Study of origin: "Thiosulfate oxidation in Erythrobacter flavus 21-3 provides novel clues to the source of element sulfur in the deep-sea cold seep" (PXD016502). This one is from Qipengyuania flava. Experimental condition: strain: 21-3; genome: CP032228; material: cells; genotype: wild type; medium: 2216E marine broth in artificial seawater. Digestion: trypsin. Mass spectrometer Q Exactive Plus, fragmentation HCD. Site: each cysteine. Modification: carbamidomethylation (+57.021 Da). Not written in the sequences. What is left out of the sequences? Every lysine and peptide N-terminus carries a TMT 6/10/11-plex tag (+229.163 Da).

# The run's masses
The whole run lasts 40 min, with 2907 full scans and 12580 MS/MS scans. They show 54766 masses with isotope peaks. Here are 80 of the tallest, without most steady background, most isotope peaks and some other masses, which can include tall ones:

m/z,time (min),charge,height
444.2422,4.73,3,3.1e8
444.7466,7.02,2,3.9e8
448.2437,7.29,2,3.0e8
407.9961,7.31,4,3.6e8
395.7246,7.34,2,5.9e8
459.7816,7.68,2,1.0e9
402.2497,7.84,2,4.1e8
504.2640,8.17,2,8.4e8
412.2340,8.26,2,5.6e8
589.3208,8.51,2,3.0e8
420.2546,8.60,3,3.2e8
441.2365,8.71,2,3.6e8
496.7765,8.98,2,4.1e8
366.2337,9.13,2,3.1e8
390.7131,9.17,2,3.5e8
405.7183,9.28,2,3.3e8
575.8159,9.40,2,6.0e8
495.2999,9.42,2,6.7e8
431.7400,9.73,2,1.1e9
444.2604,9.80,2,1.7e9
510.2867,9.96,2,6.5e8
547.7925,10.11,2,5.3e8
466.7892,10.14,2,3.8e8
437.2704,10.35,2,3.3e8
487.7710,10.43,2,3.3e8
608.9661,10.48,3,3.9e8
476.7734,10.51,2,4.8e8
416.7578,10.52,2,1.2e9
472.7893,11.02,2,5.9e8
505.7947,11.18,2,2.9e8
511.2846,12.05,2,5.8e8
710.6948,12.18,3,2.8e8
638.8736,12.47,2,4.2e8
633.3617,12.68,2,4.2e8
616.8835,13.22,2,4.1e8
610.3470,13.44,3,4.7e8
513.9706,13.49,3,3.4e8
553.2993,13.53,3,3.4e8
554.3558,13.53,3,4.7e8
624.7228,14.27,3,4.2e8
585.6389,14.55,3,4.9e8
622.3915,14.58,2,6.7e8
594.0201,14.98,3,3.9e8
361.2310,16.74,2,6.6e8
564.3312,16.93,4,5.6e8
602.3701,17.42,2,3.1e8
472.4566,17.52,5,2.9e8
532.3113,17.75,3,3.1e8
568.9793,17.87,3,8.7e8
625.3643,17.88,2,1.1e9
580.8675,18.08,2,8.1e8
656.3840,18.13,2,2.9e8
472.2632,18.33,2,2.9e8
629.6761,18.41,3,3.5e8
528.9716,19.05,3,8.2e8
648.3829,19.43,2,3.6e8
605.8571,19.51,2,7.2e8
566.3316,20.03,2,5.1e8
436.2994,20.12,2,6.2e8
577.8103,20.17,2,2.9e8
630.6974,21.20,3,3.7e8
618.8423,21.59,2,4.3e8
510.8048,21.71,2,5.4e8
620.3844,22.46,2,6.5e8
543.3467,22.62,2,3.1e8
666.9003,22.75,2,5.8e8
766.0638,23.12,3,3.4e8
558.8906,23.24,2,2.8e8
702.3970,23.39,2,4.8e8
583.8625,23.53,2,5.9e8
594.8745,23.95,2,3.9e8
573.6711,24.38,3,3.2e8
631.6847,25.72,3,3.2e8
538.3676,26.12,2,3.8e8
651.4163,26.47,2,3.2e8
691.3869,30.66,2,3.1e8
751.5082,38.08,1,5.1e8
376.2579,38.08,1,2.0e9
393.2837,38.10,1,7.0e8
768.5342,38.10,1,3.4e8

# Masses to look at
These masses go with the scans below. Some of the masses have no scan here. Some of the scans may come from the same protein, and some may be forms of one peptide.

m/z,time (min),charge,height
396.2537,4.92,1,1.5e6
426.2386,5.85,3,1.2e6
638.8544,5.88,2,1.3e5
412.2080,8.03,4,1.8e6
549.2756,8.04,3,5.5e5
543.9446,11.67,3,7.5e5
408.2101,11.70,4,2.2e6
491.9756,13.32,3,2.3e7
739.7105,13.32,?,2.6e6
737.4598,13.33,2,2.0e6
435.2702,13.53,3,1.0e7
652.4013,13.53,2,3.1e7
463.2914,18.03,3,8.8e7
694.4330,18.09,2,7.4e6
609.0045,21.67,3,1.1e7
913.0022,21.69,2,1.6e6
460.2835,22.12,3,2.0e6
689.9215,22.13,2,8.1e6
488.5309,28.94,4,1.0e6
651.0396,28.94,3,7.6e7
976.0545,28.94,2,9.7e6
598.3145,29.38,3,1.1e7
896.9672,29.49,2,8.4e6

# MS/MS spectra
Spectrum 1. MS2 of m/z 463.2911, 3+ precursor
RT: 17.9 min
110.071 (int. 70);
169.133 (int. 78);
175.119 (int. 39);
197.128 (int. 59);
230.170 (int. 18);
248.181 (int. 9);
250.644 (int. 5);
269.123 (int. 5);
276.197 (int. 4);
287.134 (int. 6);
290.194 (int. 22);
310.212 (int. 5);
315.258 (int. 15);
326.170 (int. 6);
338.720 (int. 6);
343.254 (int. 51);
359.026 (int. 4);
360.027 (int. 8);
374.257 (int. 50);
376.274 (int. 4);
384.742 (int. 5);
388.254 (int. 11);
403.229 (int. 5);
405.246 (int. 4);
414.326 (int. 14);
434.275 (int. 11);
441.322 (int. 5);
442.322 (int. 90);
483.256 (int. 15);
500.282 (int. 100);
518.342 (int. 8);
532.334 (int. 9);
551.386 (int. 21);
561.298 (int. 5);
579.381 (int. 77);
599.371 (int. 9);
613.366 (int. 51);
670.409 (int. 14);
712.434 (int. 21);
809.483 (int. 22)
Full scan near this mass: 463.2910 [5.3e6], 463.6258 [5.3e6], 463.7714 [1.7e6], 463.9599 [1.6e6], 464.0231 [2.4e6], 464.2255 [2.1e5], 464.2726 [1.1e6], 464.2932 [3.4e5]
Interpretation: LVHPVIPVER
Chance of being right: 99%
Other possibilities: n/a
Protein: Glutamate dehydrogenase (D0Y83_03835, A0A5P6N955, Qipengyuania flava)
Matched peaks:
110.071 (int. 70) imm(H);
169.133 (int. 78) int(PV-CO);
175.119 (int. 39) y1;
197.128 (int. 59) int(PV);
230.170 (int. 18) cleaved tag;
248.181 (int. 9) none;
250.644 (int. 5) y4++;
269.123 (int. 5) none;
276.197 (int. 4) none;
287.134 (int. 6) y2-NH3;
290.194 (int. 22) b3++;
310.212 (int. 5) int(PVI);
315.258 (int. 15) a1;
326.170 (int. 6) int(PVE);
338.720 (int. 6) b4++;
343.254 (int. 51) b1;
359.026 (int. 4) none;
360.027 (int. 8) none;
374.257 (int. 50) none;
376.274 (int. 4) none;
384.742 (int. 5) none;
388.254 (int. 11) b5++;
403.229 (int. 5) y3;
405.246 (int. 4) y7++;
414.326 (int. 14) a2;
434.275 (int. 11) none;
441.322 (int. 5) none;
442.322 (int. 90) b2;
483.256 (int. 15) y4-NH3;
500.282 (int. 100) y4;
518.342 (int. 8) none;
532.334 (int. 9) none;
551.386 (int. 21) a3;
561.298 (int. 5) none;
579.381 (int. 77) b3;
599.371 (int. 9) none;
613.366 (int. 51) y5;
670.409 (int. 14) none;
712.434 (int. 21) y6;
809.483 (int. 22) y7

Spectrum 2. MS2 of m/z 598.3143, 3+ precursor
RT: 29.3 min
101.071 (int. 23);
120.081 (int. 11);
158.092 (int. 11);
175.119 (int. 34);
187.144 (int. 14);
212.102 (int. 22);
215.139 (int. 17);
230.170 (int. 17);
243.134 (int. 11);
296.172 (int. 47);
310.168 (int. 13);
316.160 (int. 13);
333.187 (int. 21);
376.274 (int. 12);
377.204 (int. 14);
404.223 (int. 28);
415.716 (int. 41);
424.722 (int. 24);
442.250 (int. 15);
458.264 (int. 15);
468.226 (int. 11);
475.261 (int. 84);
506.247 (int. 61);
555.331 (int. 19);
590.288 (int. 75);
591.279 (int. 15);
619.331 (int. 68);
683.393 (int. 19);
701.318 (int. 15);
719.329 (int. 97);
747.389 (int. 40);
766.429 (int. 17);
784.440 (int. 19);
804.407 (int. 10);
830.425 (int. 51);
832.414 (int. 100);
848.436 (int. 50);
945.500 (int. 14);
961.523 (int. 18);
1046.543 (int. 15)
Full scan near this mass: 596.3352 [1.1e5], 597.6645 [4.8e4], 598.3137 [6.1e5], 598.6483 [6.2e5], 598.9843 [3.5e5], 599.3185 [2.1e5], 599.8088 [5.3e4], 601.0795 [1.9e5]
Interpretation: M[Oxidation]EIQTLLEDAASAR
Chance of being right: 99%
Other possibilities: n/a
Protein: Glutamate dehydrogenase (D0Y83_03835, A0A5P6N955, Qipengyuania flava)
Matched peaks:
101.071 (int. 23) imm(Q);
120.081 (int. 11) none;
158.092 (int. 11) y1-NH3;
175.119 (int. 34) y1;
187.144 (int. 14) int(TL-CO);
212.102 (int. 22) none;
215.139 (int. 17) int(TL);
230.170 (int. 17) cleaved tag;
243.134 (int. 11) int(EI);
296.172 (int. 47) none;
310.168 (int. 13) none;
316.160 (int. 13) y3-NH3;
333.187 (int. 21) y3;
376.274 (int. 12) none;
377.204 (int. 14) b1;
404.223 (int. 28) y4;
415.716 (int. 41) none;
424.722 (int. 24) none;
442.250 (int. 15) b2-CH4SO;
458.264 (int. 15) none;
468.226 (int. 11) none;
475.261 (int. 84) y5;
506.247 (int. 61) b2;
555.331 (int. 19) b3-CH4SO;
590.288 (int. 75) y6;
591.279 (int. 15) none;
619.331 (int. 68) b3;
683.393 (int. 19) b4-CH4SO;
701.318 (int. 15) y7-H2O;
719.329 (int. 97) y7;
747.389 (int. 40) b4;
766.429 (int. 17) none;
784.440 (int. 19) b5-CH4SO;
804.407 (int. 10) none;
830.425 (int. 51) b5-H2O;
832.414 (int. 100) y8;
848.436 (int. 50) b5;
945.500 (int. 14) y9;
961.523 (int. 18) b6;
1046.543 (int. 15) y10

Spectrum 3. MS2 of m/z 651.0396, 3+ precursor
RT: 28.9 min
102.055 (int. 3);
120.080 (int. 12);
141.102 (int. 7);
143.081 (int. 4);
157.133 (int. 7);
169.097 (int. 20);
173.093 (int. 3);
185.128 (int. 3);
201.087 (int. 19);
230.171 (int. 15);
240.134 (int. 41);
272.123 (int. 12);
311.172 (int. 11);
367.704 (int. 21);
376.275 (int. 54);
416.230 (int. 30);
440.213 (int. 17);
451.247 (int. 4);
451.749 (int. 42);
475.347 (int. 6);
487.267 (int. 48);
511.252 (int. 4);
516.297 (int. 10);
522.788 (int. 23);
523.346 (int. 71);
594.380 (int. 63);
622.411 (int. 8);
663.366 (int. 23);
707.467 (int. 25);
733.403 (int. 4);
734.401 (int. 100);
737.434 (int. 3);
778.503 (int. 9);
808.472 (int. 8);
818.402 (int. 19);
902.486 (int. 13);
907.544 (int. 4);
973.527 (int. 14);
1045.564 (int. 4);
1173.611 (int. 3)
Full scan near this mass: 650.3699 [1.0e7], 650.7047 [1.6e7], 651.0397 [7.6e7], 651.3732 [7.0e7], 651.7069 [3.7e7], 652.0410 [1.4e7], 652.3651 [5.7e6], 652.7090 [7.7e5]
Interpretation: TNAFAPAAAEALAFK
Chance of being right: 99%
Other possibilities: n/a
Protein: Glutamate dehydrogenase (D0Y83_03835, A0A5P6N955, Qipengyuania flava)
Matched peaks:
102.055 (int. 3) imm(E);
120.080 (int. 12) imm(F);
141.102 (int. 7) int(AP-CO);
143.081 (int. 4) int(AA);
157.133 (int. 7) int(AL-CO);
169.097 (int. 20) int(AP);
173.093 (int. 3) int(AE-CO);
185.128 (int. 3) int(AL);
201.087 (int. 19) int(AE);
230.171 (int. 15) cleaved tag;
240.134 (int. 41) int(APA);
272.123 (int. 12) int(AAE);
311.172 (int. 11) int(APAA);
367.704 (int. 21) none;
376.275 (int. 54) y1;
416.230 (int. 30) none;
440.213 (int. 17) int(PAAAE);
451.247 (int. 4) none;
451.749 (int. 42) none;
475.347 (int. 6) none;
487.267 (int. 48) none;
511.252 (int. 4) int(PAAAEA);
516.297 (int. 10) b3;
522.788 (int. 23) none;
523.346 (int. 71) y2;
594.380 (int. 63) y3;
622.411 (int. 8) none;
663.366 (int. 23) b4;
707.467 (int. 25) y4;
733.403 (int. 4) none;
734.401 (int. 100) b5;
737.434 (int. 3) none;
778.503 (int. 9) y5;
808.472 (int. 8) none;
818.402 (int. 19) none;
902.486 (int. 13) b7;
907.544 (int. 4) y6;
973.527 (int. 14) b8;
1045.564 (int. 4) none;
1173.611 (int. 3) b10

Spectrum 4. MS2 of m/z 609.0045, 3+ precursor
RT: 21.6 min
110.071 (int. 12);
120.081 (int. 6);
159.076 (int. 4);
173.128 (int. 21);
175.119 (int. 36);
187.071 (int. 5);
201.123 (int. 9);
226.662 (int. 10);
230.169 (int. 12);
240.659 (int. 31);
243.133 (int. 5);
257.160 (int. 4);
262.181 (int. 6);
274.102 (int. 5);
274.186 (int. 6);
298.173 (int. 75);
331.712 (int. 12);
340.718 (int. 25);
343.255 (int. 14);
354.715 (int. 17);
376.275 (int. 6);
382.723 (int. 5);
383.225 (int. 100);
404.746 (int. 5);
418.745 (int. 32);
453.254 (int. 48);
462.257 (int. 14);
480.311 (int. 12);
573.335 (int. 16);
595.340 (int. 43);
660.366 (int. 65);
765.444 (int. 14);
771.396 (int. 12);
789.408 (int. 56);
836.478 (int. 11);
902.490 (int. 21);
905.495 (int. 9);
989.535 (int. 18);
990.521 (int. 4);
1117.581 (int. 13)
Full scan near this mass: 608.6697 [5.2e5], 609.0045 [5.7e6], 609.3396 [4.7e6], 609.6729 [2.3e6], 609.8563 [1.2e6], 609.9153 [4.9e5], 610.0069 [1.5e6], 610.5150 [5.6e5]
Interpretation: LHDLGASLESGEIVR
Chance of being right: 99%
Other possibilities: n/a
Protein: Glutamate dehydrogenase (D0Y83_03835, A0A5P6N955, Qipengyuania flava)
Matched peaks:
110.071 (int. 12) imm(H);
120.081 (int. 6) none;
159.076 (int. 4) int(AS);
173.128 (int. 21) int(SL-CO);
175.119 (int. 36) y1;
187.071 (int. 5) int(GE);
201.123 (int. 9) int(SL);
226.662 (int. 10) none;
230.169 (int. 12) cleaved tag;
240.659 (int. 31) b2++;
243.133 (int. 5) int(LE);
257.160 (int. 4) y2-NH3;
262.181 (int. 6) none;
274.102 (int. 5) int(ESG);
274.186 (int. 6) y2;
298.173 (int. 75) b3++;
331.712 (int. 12) none;
340.718 (int. 25) none;
343.255 (int. 14) b1;
354.715 (int. 17) b4++;
376.275 (int. 6) none;
382.723 (int. 5) none;
383.225 (int. 100) b5++;
404.746 (int. 5) none;
418.745 (int. 32) b6++;
453.254 (int. 48) b7-H2O++;
462.257 (int. 14) b7++;
480.311 (int. 12) b2;
573.335 (int. 16) y5;
595.340 (int. 43) b3;
660.366 (int. 65) y6;
765.444 (int. 14) b5;
771.396 (int. 12) y7-H2O;
789.408 (int. 56) y7;
836.478 (int. 11) b6;
902.490 (int. 21) y8;
905.495 (int. 9) b7-H2O;
989.535 (int. 18) none;
990.521 (int. 4) none;
1117.581 (int. 13) y11

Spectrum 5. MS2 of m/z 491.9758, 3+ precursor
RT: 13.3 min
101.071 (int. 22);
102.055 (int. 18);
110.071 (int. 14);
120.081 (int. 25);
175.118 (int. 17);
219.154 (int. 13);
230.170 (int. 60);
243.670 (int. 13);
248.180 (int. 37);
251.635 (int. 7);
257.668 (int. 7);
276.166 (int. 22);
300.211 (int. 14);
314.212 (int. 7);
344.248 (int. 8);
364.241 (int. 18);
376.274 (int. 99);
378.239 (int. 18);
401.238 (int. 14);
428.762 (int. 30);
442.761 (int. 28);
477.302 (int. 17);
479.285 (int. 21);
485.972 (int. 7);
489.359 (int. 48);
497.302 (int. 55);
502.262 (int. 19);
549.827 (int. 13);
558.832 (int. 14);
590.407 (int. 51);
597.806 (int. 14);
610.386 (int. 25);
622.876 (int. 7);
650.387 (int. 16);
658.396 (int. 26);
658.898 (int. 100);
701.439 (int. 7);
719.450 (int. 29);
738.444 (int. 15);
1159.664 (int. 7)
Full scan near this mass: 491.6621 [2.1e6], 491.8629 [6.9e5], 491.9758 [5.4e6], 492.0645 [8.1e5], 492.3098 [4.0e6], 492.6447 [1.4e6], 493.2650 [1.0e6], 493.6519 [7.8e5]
Interpretation: RQLQETLK
Chance of being right: 99%
Other possibilities: n/a
Protein: Glutamate dehydrogenase (D0Y83_03835, A0A5P6N955, Qipengyuania flava)
Matched peaks:
101.071 (int. 22) imm(Q);
102.055 (int. 18) imm(E);
110.071 (int. 14) none;
120.081 (int. 25) none;
175.118 (int. 17) none;
219.154 (int. 13) none;
230.170 (int. 60) cleaved tag;
243.670 (int. 13) none;
248.180 (int. 37) none;
251.635 (int. 7) none;
257.668 (int. 7) b2++;
276.166 (int. 22) none;
300.211 (int. 14) none;
314.212 (int. 7) b3++;
344.248 (int. 8) none;
364.241 (int. 18) none;
376.274 (int. 99) y1;
378.239 (int. 18) b4++;
401.238 (int. 14) none;
428.762 (int. 30) none;
442.761 (int. 28) b5++;
477.302 (int. 17) none;
479.285 (int. 21) none;
485.972 (int. 7) parent-H2O+++;
489.359 (int. 48) y2;
497.302 (int. 55) b2-NH3;
502.262 (int. 19) none;
549.827 (int. 13) b7++;
558.832 (int. 14) none;
590.407 (int. 51) y3;
597.806 (int. 14) none;
610.386 (int. 25) b3-NH3;
622.876 (int. 7) none;
650.387 (int. 16) none;
658.396 (int. 26) none;
658.898 (int. 100) none;
701.439 (int. 7) y4-H2O;
719.450 (int. 29) y4;
738.444 (int. 15) b4-NH3;
1159.664 (int. 7) none

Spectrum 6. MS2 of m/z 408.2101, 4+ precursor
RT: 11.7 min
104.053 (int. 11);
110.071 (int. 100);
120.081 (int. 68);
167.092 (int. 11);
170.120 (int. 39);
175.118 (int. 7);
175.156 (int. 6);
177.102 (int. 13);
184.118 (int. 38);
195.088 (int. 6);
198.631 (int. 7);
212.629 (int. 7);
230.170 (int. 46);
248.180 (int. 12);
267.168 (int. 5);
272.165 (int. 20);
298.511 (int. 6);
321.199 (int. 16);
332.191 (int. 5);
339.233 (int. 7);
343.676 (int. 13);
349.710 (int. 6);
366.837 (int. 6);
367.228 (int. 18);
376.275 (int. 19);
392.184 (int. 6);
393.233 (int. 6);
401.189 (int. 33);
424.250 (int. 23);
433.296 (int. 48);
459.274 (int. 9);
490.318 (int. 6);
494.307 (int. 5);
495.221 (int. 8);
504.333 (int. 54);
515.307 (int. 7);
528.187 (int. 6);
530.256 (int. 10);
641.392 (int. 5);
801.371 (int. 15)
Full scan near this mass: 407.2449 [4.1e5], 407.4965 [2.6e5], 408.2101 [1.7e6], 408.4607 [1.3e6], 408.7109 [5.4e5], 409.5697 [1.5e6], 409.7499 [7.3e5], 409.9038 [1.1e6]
Interpretation: HGFDDMGHAGK
Chance of being right: 99%
Other possibilities: n/a
Protein: Glutamate dehydrogenase (D0Y83_03835, A0A5P6N955, Qipengyuania flava)
Matched peaks:
104.053 (int. 11) imm(M);
110.071 (int. 100) imm(H);
120.081 (int. 68) imm(F);
167.092 (int. 11) int(GH-CO);
170.120 (int. 39) none;
175.118 (int. 7) none;
175.156 (int. 6) none;
177.102 (int. 13) none;
184.118 (int. 38) b1++;
195.088 (int. 6) int(GH);
198.631 (int. 7) none;
212.629 (int. 7) b2++;
230.170 (int. 46) cleaved tag;
248.180 (int. 12) none;
267.168 (int. 5) none;
272.165 (int. 20) none;
298.511 (int. 6) none;
321.199 (int. 16) y4++;
332.191 (int. 5) none;
339.233 (int. 7) a1;
343.676 (int. 13) b4++;
349.710 (int. 6) y5++;
366.837 (int. 6) none;
367.228 (int. 18) b1;
376.275 (int. 19) y1;
392.184 (int. 6) b5-H2O++;
393.233 (int. 6) none;
401.189 (int. 33) b5++;
424.250 (int. 23) b2;
433.296 (int. 48) y2;
459.274 (int. 9) none;
490.318 (int. 6) none;
494.307 (int. 5) none;
495.221 (int. 8) b7++;
504.333 (int. 54) y3;
515.307 (int. 7) none;
528.187 (int. 6) none;
530.256 (int. 10) y8++;
641.392 (int. 5) y4;
801.371 (int. 15) b5

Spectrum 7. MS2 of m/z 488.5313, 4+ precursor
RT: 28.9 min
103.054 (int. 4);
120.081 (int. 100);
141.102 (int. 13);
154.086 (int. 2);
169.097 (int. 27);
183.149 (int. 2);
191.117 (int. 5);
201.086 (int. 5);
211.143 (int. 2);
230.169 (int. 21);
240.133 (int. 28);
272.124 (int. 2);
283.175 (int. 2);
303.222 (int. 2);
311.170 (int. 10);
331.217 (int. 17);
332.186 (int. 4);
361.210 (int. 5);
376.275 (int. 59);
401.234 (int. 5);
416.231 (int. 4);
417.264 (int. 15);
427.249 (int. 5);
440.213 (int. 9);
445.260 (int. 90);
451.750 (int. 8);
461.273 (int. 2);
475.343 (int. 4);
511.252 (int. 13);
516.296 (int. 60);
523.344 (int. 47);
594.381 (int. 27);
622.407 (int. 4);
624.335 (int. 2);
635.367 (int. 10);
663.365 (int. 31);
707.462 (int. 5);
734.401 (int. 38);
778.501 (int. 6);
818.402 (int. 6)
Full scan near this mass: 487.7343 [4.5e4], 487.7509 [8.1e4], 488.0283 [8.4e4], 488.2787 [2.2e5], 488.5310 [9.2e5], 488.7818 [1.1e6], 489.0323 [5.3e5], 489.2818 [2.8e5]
Same neutral mass as scan 3, in a different charge state and at about the same time. The peaks in common include that scan's b3, b4, b5, y1, y2, y3, y4 and y5.
Interpretation: TNAFAPAAAEALAFK
Chance of being right: 99%
Other possibilities: n/a
Protein: Glutamate dehydrogenase (D0Y83_03835, A0A5P6N955, Qipengyuania flava)
Matched peaks:
103.054 (int. 4) none;
120.081 (int. 100) imm(F);
141.102 (int. 13) int(AP-CO);
154.086 (int. 2) none;
169.097 (int. 27) int(AP);
183.149 (int. 2) none;
191.117 (int. 5) none;
201.086 (int. 5) int(AE);
211.143 (int. 2) none;
230.169 (int. 21) cleaved tag;
240.133 (int. 28) int(APA);
272.124 (int. 2) int(AAE);
283.175 (int. 2) none;
303.222 (int. 2) a1;
311.170 (int. 10) int(APAA);
331.217 (int. 17) b1;
332.186 (int. 4) none;
361.210 (int. 5) none;
376.275 (int. 59) y1;
401.234 (int. 5) none;
416.231 (int. 4) none;
417.264 (int. 15) a2;
427.249 (int. 5) b2-H2O;
440.213 (int. 9) int(PAAAE);
445.260 (int. 90) b2;
451.750 (int. 8) none;
461.273 (int. 2) none;
475.343 (int. 4) none;
511.252 (int. 13) int(PAAAEA);
516.296 (int. 60) b3;
523.344 (int. 47) y2;
594.381 (int. 27) y3;
622.407 (int. 4) none;
624.335 (int. 2) none;
635.367 (int. 10) a4;
663.365 (int. 31) b4;
707.462 (int. 5) y4;
734.401 (int. 38) b5;
778.501 (int. 6) y5;
818.402 (int. 6) none

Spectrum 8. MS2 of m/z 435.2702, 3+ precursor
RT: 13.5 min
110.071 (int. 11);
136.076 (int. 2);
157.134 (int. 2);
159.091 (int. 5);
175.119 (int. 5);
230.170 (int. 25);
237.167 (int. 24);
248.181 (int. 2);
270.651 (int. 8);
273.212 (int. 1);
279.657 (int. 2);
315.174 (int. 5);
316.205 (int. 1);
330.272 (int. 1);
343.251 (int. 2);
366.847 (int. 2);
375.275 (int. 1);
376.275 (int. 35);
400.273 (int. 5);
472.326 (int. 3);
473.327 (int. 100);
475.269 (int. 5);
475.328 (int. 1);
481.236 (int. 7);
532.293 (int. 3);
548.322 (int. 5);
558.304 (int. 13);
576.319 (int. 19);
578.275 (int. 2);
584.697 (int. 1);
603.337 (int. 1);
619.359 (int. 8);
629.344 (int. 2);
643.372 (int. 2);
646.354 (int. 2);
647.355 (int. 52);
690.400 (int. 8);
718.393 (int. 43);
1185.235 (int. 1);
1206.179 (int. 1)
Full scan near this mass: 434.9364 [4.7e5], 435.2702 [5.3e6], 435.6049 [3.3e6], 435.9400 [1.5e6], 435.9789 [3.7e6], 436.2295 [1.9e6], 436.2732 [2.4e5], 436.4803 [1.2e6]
Interpretation: GSTTAALPK
Chance of being right: 99%
Other possibilities: n/a
Protein: Glutamate dehydrogenase (D0Y83_03835, A0A5P6N955, Qipengyuania flava)
Matched peaks:
110.071 (int. 11) none;
136.076 (int. 2) none;
157.134 (int. 2) none;
159.091 (int. 5) none;
175.119 (int. 5) none;
230.170 (int. 25) cleaved tag;
237.167 (int. 24) y2++;
248.181 (int. 2) none;
270.651 (int. 8) none;
273.212 (int. 1) none;
279.657 (int. 2) none;
315.174 (int. 5) none;
316.205 (int. 1) none;
330.272 (int. 1) none;
343.251 (int. 2) none;
366.847 (int. 2) none;
375.275 (int. 1) none;
376.275 (int. 35) y1;
400.273 (int. 5) none;
472.326 (int. 3) none;
473.327 (int. 100) y2;
475.269 (int. 5) b3;
475.328 (int. 1) none;
481.236 (int. 7) none;
532.293 (int. 3) none;
548.322 (int. 5) a4;
558.304 (int. 13) b4-H2O;
576.319 (int. 19) b4;
578.275 (int. 2) none;
584.697 (int. 1) none;
603.337 (int. 1) none;
619.359 (int. 8) a5;
629.344 (int. 2) b5-H2O;
643.372 (int. 2) none;
646.354 (int. 2) none;
647.355 (int. 52) b5;
690.400 (int. 8) a6;
718.393 (int. 43) b6;
1185.235 (int. 1) none;
1206.179 (int. 1) none

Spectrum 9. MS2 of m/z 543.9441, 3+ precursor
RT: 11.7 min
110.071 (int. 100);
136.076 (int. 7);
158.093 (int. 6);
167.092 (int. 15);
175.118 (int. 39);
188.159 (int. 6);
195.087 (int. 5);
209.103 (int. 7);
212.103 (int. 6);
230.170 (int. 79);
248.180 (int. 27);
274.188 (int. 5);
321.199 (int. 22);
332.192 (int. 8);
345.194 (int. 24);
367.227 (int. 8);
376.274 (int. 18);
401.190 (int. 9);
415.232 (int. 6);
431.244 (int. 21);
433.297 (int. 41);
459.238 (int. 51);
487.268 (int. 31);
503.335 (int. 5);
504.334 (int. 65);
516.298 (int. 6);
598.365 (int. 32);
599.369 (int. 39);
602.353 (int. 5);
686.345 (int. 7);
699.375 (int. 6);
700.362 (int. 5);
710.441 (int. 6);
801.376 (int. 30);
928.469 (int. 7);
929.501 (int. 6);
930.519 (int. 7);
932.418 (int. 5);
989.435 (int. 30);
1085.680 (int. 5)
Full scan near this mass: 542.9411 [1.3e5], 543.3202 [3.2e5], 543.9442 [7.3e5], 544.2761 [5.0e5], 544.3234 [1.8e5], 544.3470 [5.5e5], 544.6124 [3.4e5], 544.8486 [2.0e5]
The same neutral mass as scan 6, in a different charge state and at about the same time. The peaks in common include that scan's b1, b5, b5++, y1, y2, y3 and y4++.
Interpretation: HGFDDMGHAGK
Chance of being right: 99%
Other possibilities: n/a
Protein: Glutamate dehydrogenase (D0Y83_03835, A0A5P6N955, Qipengyuania flava)
Matched peaks:
110.071 (int. 100) imm(H);
136.076 (int. 7) none;
158.093 (int. 6) none;
167.092 (int. 15) int(GH-CO);
175.118 (int. 39) none;
188.159 (int. 6) none;
195.087 (int. 5) int(GH);
209.103 (int. 7) int(HA);
212.103 (int. 6) none;
230.170 (int. 79) cleaved tag;
248.180 (int. 27) none;
274.188 (int. 5) none;
321.199 (int. 22) y4++;
332.192 (int. 8) none;
345.194 (int. 24) none;
367.227 (int. 8) b1;
376.274 (int. 18) y1;
401.190 (int. 9) b5++;
415.232 (int. 6) y6++;
431.244 (int. 21) none;
433.297 (int. 41) y2;
459.238 (int. 51) none;
487.268 (int. 31) none;
503.335 (int. 5) none;
504.334 (int. 65) y3;
516.298 (int. 6) none;
598.365 (int. 32) none;
599.369 (int. 39) none;
602.353 (int. 5) none;
686.345 (int. 7) b4;
699.375 (int. 6) none;
700.362 (int. 5) none;
710.441 (int. 6) none;
801.376 (int. 30) b5;
928.469 (int. 7) none;
929.501 (int. 6) none;
930.519 (int. 7) none;
932.418 (int. 5) b6;
989.435 (int. 30) b7;
1085.680 (int. 5) none

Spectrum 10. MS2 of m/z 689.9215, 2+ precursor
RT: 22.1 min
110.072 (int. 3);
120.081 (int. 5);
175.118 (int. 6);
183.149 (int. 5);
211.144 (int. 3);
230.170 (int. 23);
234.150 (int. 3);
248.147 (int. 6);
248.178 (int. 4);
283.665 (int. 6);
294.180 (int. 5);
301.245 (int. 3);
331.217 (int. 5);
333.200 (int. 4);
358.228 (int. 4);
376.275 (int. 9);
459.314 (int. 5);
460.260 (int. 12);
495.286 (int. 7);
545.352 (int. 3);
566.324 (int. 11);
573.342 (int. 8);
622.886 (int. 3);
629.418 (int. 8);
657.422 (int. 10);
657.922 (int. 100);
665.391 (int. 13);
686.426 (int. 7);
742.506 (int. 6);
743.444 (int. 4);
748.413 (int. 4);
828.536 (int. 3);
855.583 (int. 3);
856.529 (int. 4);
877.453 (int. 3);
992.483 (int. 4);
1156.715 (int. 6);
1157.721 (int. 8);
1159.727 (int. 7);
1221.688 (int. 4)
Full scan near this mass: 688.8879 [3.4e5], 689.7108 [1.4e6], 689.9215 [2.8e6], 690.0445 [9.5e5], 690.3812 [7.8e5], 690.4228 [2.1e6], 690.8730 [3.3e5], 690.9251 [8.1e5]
Interpretation: TEILGLM[Oxidation]K
Chance of being right: 99%
Other possibilities: n/a
Protein: Glutamate dehydrogenase (D0Y83_03835, A0A5P6N955, Qipengyuania flava)
Matched peaks:
110.072 (int. 3) none;
120.081 (int. 5) none;
175.118 (int. 6) none;
183.149 (int. 5) none;
211.144 (int. 3) none;
230.170 (int. 23) cleaved tag;
234.150 (int. 3) none;
248.147 (int. 6) none;
248.178 (int. 4) none;
283.665 (int. 6) none;
294.180 (int. 5) none;
301.245 (int. 3) none;
331.217 (int. 5) b1;
333.200 (int. 4) none;
358.228 (int. 4) none;
376.275 (int. 9) y1;
459.314 (int. 5) y2-CH4SO;
460.260 (int. 12) b2;
495.286 (int. 7) none;
545.352 (int. 3) a3;
566.324 (int. 11) none;
573.342 (int. 8) b3;
622.886 (int. 3) none;
629.418 (int. 8) y4-CH4SO;
657.422 (int. 10) none;
657.922 (int. 100) parent-CH4SO++;
665.391 (int. 13) none;
686.426 (int. 7) b4;
742.506 (int. 6) none;
743.444 (int. 4) b5;
748.413 (int. 4) none;
828.536 (int. 3) a6;
855.583 (int. 3) y6-CH4SO;
856.529 (int. 4) b6;
877.453 (int. 3) none;
992.483 (int. 4) none;
1156.715 (int. 6) none;
1157.721 (int. 8) none;
1159.727 (int. 7) none;
1221.688 (int. 4) none

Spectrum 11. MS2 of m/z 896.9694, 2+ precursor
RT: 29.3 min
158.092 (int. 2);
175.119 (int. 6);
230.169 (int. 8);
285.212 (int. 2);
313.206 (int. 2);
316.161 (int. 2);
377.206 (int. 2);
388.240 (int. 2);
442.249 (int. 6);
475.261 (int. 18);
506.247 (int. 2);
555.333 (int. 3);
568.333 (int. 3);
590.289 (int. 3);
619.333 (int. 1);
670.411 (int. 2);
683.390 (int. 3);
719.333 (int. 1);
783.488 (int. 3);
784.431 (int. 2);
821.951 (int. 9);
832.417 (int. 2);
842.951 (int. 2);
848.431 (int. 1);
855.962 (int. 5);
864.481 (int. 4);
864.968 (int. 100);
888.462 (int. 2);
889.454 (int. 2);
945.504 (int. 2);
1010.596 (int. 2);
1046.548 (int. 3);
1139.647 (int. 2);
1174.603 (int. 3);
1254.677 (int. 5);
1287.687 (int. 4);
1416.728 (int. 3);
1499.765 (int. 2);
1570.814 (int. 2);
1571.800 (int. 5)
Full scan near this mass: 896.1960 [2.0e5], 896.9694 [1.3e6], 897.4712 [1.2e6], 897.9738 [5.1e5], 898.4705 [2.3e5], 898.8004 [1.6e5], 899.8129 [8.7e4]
The same neutral mass as scan 2, at another charge and at about the same time. Shared peaks include that scan's b5, y1, y5, y6, y7, y8, y9 and y10.
Interpretation: M[Oxidation]EIQTLLEDAASAR
Chance of being right: 99%
Other possibilities: n/a
Protein: Glutamate dehydrogenase (D0Y83_03835, A0A5P6N955, Qipengyuania flava)
Matched peaks:
158.092 (int. 2) y1-NH3;
175.119 (int. 6) y1;
230.169 (int. 8) cleaved tag;
285.212 (int. 2) none;
313.206 (int. 2) none;
316.161 (int. 2) y3-NH3;
377.206 (int. 2) b1;
388.240 (int. 2) none;
442.249 (int. 6) b2-CH4SO;
475.261 (int. 18) y5;
506.247 (int. 2) b2;
555.333 (int. 3) b3-CH4SO;
568.333 (int. 3) none;
590.289 (int. 3) y6;
619.333 (int. 1) b3;
670.411 (int. 2) none;
683.390 (int. 3) b4-CH4SO;
719.333 (int. 1) y7;
783.488 (int. 3) none;
784.431 (int. 2) none;
821.951 (int. 9) none;
832.417 (int. 2) y8;
842.951 (int. 2) none;
848.431 (int. 1) b5;
855.962 (int. 5) none;
864.481 (int. 4) none;
864.968 (int. 100) parent-CH4SO++;
888.462 (int. 2) parent-NH3++;
889.454 (int. 2) none;
945.504 (int. 2) y9;
1010.596 (int. 2) none;
1046.548 (int. 3) y10;
1139.647 (int. 2) b8-CH4SO;
1174.603 (int. 3) y11;
1254.677 (int. 5) b9-CH4SO;
1287.687 (int. 4) y12;
1416.728 (int. 3) y13;
1499.765 (int. 2) none;
1570.814 (int. 2) none;
1571.800 (int. 5) none

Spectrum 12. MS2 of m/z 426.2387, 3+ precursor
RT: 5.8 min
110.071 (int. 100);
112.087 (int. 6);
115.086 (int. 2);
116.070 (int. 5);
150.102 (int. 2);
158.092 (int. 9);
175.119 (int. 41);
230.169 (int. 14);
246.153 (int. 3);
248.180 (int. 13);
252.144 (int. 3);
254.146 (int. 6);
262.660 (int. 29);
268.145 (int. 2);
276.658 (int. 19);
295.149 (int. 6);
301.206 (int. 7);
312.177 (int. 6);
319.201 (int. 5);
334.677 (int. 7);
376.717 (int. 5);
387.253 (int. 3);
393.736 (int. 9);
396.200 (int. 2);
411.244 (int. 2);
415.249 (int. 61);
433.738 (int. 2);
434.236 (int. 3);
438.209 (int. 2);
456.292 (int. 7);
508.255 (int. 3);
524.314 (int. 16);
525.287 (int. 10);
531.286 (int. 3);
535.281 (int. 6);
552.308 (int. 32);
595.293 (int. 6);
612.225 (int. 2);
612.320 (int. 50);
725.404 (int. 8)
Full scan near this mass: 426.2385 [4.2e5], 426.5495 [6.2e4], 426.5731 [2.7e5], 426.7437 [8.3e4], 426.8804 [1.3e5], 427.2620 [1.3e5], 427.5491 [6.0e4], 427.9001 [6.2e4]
Interpretation: ANHLSNVHR
Chance of being right: 99%
Other possibilities: n/a
Protein: Glutamate dehydrogenase (D0Y83_03835, A0A5P6N955, Qipengyuania flava)
Matched peaks:
110.071 (int. 100) imm(H);
112.087 (int. 6) imm(R-NH3);
115.086 (int. 2) none;
116.070 (int. 5) none;
150.102 (int. 2) none;
158.092 (int. 9) y1-NH3;
175.119 (int. 41) y1;
230.169 (int. 14) cleaved tag;
246.153 (int. 3) none;
248.180 (int. 13) none;
252.144 (int. 3) none;
254.146 (int. 6) none;
262.660 (int. 29) none;
268.145 (int. 2) b3-NH3++;
276.658 (int. 19) b3++;
295.149 (int. 6) y2-NH3;
301.206 (int. 7) b1;
312.177 (int. 6) y2;
319.201 (int. 5) none;
334.677 (int. 7) none;
376.717 (int. 5) b5++;
387.253 (int. 3) a2;
393.736 (int. 9) none;
396.200 (int. 2) none;
411.244 (int. 2) y3;
415.249 (int. 61) b2;
433.738 (int. 2) b6++;
434.236 (int. 3) none;
438.209 (int. 2) int(SNVH);
456.292 (int. 7) none;
508.255 (int. 3) none;
524.314 (int. 16) a3;
525.287 (int. 10) y4;
531.286 (int. 3) none;
535.281 (int. 6) b3-NH3;
552.308 (int. 32) b3;
595.293 (int. 6) y5-NH3;
612.225 (int. 2) none;
612.320 (int. 50) y5;
725.404 (int. 8) y6

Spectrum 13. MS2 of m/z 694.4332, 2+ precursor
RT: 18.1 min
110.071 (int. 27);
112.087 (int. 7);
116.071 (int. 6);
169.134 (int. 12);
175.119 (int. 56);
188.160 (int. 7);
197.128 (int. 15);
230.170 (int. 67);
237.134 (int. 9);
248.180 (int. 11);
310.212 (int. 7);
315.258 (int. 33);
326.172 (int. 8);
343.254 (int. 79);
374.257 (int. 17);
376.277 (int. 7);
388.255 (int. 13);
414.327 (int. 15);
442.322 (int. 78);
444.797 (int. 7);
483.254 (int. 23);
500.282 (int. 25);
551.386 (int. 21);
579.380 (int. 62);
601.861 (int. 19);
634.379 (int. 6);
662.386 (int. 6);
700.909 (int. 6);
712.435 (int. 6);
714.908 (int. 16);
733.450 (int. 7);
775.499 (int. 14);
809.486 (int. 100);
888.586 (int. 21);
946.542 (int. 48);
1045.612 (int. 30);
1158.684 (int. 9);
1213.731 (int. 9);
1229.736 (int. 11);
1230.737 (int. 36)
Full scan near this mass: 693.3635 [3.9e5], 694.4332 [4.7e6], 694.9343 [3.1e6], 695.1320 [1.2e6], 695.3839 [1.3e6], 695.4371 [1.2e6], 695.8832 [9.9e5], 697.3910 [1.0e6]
The same neutral mass as scan 1, in a different charge state and at about the same time. Shared peaks include scan 1's b1, b2, b3, b5++, y1, y4, y6 and y7.
Interpretation: LVHPVIPVER
Chance of being right: 99%
Other possibilities: n/a
Protein: Glutamate dehydrogenase (D0Y83_03835, A0A5P6N955, Qipengyuania flava)
Matched peaks:
110.071 (int. 27) imm(H);
112.087 (int. 7) imm(R-NH3);
116.071 (int. 6) none;
169.134 (int. 12) int(PV-CO);
175.119 (int. 56) y1;
188.160 (int. 7) none;
197.128 (int. 15) int(PV);
230.170 (int. 67) cleaved tag;
237.134 (int. 9) int(VH);
248.180 (int. 11) none;
310.212 (int. 7) int(PVI);
315.258 (int. 33) a1;
326.172 (int. 8) int(PVE);
343.254 (int. 79) b1;
374.257 (int. 17) none;
376.277 (int. 7) none;
388.255 (int. 13) b5++;
414.327 (int. 15) a2;
442.322 (int. 78) b2;
444.797 (int. 7) b6++;
483.254 (int. 23) y4-NH3;
500.282 (int. 25) y4;
551.386 (int. 21) a3;
579.380 (int. 62) b3;
601.861 (int. 19) none;
634.379 (int. 6) none;
662.386 (int. 6) none;
700.909 (int. 6) none;
712.435 (int. 6) y6;
714.908 (int. 16) none;
733.450 (int. 7) none;
775.499 (int. 14) b5;
809.486 (int. 100) y7;
888.586 (int. 21) b6;
946.542 (int. 48) y8;
1045.612 (int. 30) y9;
1158.684 (int. 9) none;
1213.731 (int. 9) none;
1229.736 (int. 11) none;
1230.737 (int. 36) none

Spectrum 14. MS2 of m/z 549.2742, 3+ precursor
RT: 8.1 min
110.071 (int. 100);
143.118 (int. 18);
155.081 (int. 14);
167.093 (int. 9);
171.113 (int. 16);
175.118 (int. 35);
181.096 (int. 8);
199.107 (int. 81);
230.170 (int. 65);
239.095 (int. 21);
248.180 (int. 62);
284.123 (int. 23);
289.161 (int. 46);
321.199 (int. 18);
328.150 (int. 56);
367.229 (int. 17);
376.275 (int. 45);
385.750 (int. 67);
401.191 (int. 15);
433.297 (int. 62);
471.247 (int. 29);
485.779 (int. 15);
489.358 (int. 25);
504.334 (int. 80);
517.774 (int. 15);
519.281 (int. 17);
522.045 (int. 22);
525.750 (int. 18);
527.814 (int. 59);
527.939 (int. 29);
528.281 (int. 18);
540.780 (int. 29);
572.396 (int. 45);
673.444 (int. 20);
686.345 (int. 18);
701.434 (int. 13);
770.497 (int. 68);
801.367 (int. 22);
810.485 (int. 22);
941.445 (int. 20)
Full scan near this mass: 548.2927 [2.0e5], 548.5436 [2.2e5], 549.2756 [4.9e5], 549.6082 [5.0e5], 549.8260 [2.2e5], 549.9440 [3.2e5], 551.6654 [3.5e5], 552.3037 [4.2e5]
Compared with scan 6, the neutral mass is about 15.99 Da heavier. The peaks in common include that scan's b1, b5, b5++, y1, y2, y3 and y4++.
Interpretation: HGFDDM[Oxidation]GHAGK
Chance of being right: 99%
Other possibilities: n/a
Protein: Glutamate dehydrogenase (D0Y83_03835, A0A5P6N955, Qipengyuania flava)
Matched peaks:
110.071 (int. 100) imm(H);
143.118 (int. 18) none;
155.081 (int. 14) none;
167.093 (int. 9) none;
171.113 (int. 16) none;
175.118 (int. 35) none;
181.096 (int. 8) none;
199.107 (int. 81) none;
230.170 (int. 65) cleaved tag;
239.095 (int. 21) none;
248.180 (int. 62) none;
284.123 (int. 23) none;
289.161 (int. 46) none;
321.199 (int. 18) y4++;
328.150 (int. 56) none;
367.229 (int. 17) b1;
376.275 (int. 45) y1;
385.750 (int. 67) none;
401.191 (int. 15) b5++;
433.297 (int. 62) y2;
471.247 (int. 29) none;
485.779 (int. 15) none;
489.358 (int. 25) none;
504.334 (int. 80) y3;
517.774 (int. 15) none;
519.281 (int. 17) none;
522.045 (int. 22) none;
525.750 (int. 18) none;
527.814 (int. 59) none;
527.939 (int. 29) parent-CH4SO+++;
528.281 (int. 18) none;
540.780 (int. 29) none;
572.396 (int. 45) none;
673.444 (int. 20) none;
686.345 (int. 18) b4;
701.434 (int. 13) none;
770.497 (int. 68) none;
801.367 (int. 22) b5;
810.485 (int. 22) none;
941.445 (int. 20) none

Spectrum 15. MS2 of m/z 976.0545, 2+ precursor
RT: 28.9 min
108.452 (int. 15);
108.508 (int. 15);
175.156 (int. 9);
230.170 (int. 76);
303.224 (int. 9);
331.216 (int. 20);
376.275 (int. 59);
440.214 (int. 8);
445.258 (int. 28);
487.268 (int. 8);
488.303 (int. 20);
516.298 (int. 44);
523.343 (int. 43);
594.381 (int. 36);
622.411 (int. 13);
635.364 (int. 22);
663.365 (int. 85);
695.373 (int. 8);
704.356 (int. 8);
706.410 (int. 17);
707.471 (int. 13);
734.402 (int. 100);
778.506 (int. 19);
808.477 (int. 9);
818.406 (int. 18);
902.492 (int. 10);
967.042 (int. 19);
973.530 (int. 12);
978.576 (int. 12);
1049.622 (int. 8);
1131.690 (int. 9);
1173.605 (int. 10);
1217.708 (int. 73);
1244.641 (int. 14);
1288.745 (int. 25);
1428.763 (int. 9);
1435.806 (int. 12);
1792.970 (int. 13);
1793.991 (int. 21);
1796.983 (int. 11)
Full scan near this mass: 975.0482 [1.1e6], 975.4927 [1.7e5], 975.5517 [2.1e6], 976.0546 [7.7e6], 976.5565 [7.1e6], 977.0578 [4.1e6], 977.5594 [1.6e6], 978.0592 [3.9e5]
Same neutral mass as scan 7, in a different charge state and at about the same time. Shared peaks include that scan's b3, b4, b5, y1, y2, y3, y4 and y5.
Interpretation: TNAFAPAAAEALAFK
Chance of being right: 99%
Other possibilities: n/a
Protein: Glutamate dehydrogenase (D0Y83_03835, A0A5P6N955, Qipengyuania flava)
Matched peaks:
108.452 (int. 15) none;
108.508 (int. 15) none;
175.156 (int. 9) none;
230.170 (int. 76) cleaved tag;
303.224 (int. 9) a1;
331.216 (int. 20) b1;
376.275 (int. 59) y1;
440.214 (int. 8) int(PAAAE);
445.258 (int. 28) b2;
487.268 (int. 8) none;
488.303 (int. 20) a3;
516.298 (int. 44) b3;
523.343 (int. 43) y2;
594.381 (int. 36) y3;
622.411 (int. 13) none;
635.364 (int. 22) none;
663.365 (int. 85) b4;
695.373 (int. 8) none;
704.356 (int. 8) none;
706.410 (int. 17) a5;
707.471 (int. 13) y4;
734.402 (int. 100) b5;
778.506 (int. 19) y5;
808.477 (int. 9) none;
818.406 (int. 18) none;
902.492 (int. 10) b7;
967.042 (int. 19) parent-H2O++;
973.530 (int. 12) b8;
978.576 (int. 12) y7;
1049.622 (int. 8) y8;
1131.690 (int. 9) none;
1173.605 (int. 10) b10;
1217.708 (int. 73) y10;
1244.641 (int. 14) b11;
1288.745 (int. 25) y11;
1428.763 (int. 9) b13;
1435.806 (int. 12) y12;
1792.970 (int. 13) none;
1793.991 (int. 21) none;
1796.983 (int. 11) none

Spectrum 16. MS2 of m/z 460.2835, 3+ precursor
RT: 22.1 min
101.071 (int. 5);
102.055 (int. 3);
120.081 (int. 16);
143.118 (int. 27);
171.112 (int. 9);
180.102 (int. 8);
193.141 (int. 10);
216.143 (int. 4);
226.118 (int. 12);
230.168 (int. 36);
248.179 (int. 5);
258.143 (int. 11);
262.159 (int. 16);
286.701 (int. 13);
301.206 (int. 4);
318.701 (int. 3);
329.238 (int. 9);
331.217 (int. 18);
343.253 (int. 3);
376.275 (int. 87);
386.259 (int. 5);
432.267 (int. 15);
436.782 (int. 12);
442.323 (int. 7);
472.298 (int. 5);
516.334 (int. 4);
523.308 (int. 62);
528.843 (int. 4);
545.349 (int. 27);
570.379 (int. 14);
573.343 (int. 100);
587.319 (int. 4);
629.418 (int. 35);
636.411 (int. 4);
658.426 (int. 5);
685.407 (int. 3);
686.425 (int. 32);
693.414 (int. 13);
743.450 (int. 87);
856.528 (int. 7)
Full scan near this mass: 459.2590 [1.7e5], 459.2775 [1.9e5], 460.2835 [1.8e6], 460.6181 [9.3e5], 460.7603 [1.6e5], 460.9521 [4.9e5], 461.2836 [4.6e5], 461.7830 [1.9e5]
Same neutral mass as scan 10, in a different charge state and at about the same time. The peaks in common include that scan's b1, b3, b4, b5, b6 and y1.
Interpretation: TEILGLM[Oxidation]K
Chance of being right: 99%
Other possibilities: n/a
Protein: Glutamate dehydrogenase (D0Y83_03835, A0A5P6N955, Qipengyuania flava)
Matched peaks:
101.071 (int. 5) none;
102.055 (int. 3) imm(E);
120.081 (int. 16) none;
143.118 (int. 27) int(LG-CO);
171.112 (int. 9) int(LG);
180.102 (int. 8) none;
193.141 (int. 10) none;
216.143 (int. 4) none;
226.118 (int. 12) none;
230.168 (int. 36) cleaved tag;
248.179 (int. 5) none;
258.143 (int. 11) none;
262.159 (int. 16) y2++;
286.701 (int. 13) y3-CH4SO++;
301.206 (int. 4) none;
318.701 (int. 3) y3++;
329.238 (int. 9) none;
331.217 (int. 18) b1;
343.253 (int. 3) none;
376.275 (int. 87) y1;
386.259 (int. 5) none;
432.267 (int. 15) a2;
436.782 (int. 12) none;
442.323 (int. 7) none;
472.298 (int. 5) none;
516.334 (int. 4) none;
523.308 (int. 62) y2;
528.843 (int. 4) none;
545.349 (int. 27) a3;
570.379 (int. 14) none;
573.343 (int. 100) b3;
587.319 (int. 4) none;
629.418 (int. 35) y4-CH4SO;
636.411 (int. 4) none;
658.426 (int. 5) none;
685.407 (int. 3) none;
686.425 (int. 32) b4;
693.414 (int. 13) y4;
743.450 (int. 87) b5;
856.528 (int. 7) b6

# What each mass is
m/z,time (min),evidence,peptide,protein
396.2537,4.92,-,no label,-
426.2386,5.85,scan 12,ANHLSNVHR,Glutamate dehydrogenase (A0A5P6N955)
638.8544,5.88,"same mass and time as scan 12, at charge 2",ANHLSNVHR,Glutamate dehydrogenase (A0A5P6N955)
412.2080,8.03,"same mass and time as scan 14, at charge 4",HGFDDM[Oxidation]GHAGK,Glutamate dehydrogenase (A0A5P6N955)
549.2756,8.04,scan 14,HGFDDM[Oxidation]GHAGK,Glutamate dehydrogenase (A0A5P6N955)
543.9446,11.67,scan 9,HGFDDMGHAGK,Glutamate dehydrogenase (A0A5P6N955)
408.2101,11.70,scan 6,HGFDDMGHAGK,Glutamate dehydrogenase (A0A5P6N955)
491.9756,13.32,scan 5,RQLQETLK,Glutamate dehydrogenase (A0A5P6N955)
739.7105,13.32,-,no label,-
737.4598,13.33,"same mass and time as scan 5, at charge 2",RQLQETLK,Glutamate dehydrogenase (A0A5P6N955)
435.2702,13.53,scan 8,GSTTAALPK,Glutamate dehydrogenase (A0A5P6N955)
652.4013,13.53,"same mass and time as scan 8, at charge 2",GSTTAALPK,Glutamate dehydrogenase (A0A5P6N955)
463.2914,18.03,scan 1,LVHPVIPVER,Glutamate dehydrogenase (A0A5P6N955)
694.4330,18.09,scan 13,LVHPVIPVER,Glutamate dehydrogenase (A0A5P6N955)
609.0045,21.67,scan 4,LHDLGASLESGEIVR,Glutamate dehydrogenase (A0A5P6N955)
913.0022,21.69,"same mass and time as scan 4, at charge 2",LHDLGASLESGEIVR,Glutamate dehydrogenase (A0A5P6N955)
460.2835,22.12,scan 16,TEILGLM[Oxidation]K,Glutamate dehydrogenase (A0A5P6N955)
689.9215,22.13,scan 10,TEILGLM[Oxidation]K,Glutamate dehydrogenase (A0A5P6N955)
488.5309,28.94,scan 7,TNAFAPAAAEALAFK,Glutamate dehydrogenase (A0A5P6N955)
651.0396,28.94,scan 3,TNAFAPAAAEALAFK,Glutamate dehydrogenase (A0A5P6N955)
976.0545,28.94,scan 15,TNAFAPAAAEALAFK,Glutamate dehydrogenase (A0A5P6N955)
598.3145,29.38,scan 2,M[Oxidation]EIQTLLEDAASAR,Glutamate dehydrogenase (A0A5P6N955)
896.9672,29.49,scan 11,M[Oxidation]EIQTLLEDAASAR,Glutamate dehydrogenase (A0A5P6N955)

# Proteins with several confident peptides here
- Scans 1, 2, 3, 4, 5, 6, 7, 8, 9, 10, 11, 12, 13, 14, 15 and 16: 9 peptides of Glutamate dehydrogenase (D0Y83_03835, A0A5P6N955, Qipengyuania flava). These scans cover residues 2-10, 99-108, 144-151, 252-260, 313-323, 391-404, 497-511, 715-729 and 780-787 of its 1562 residues.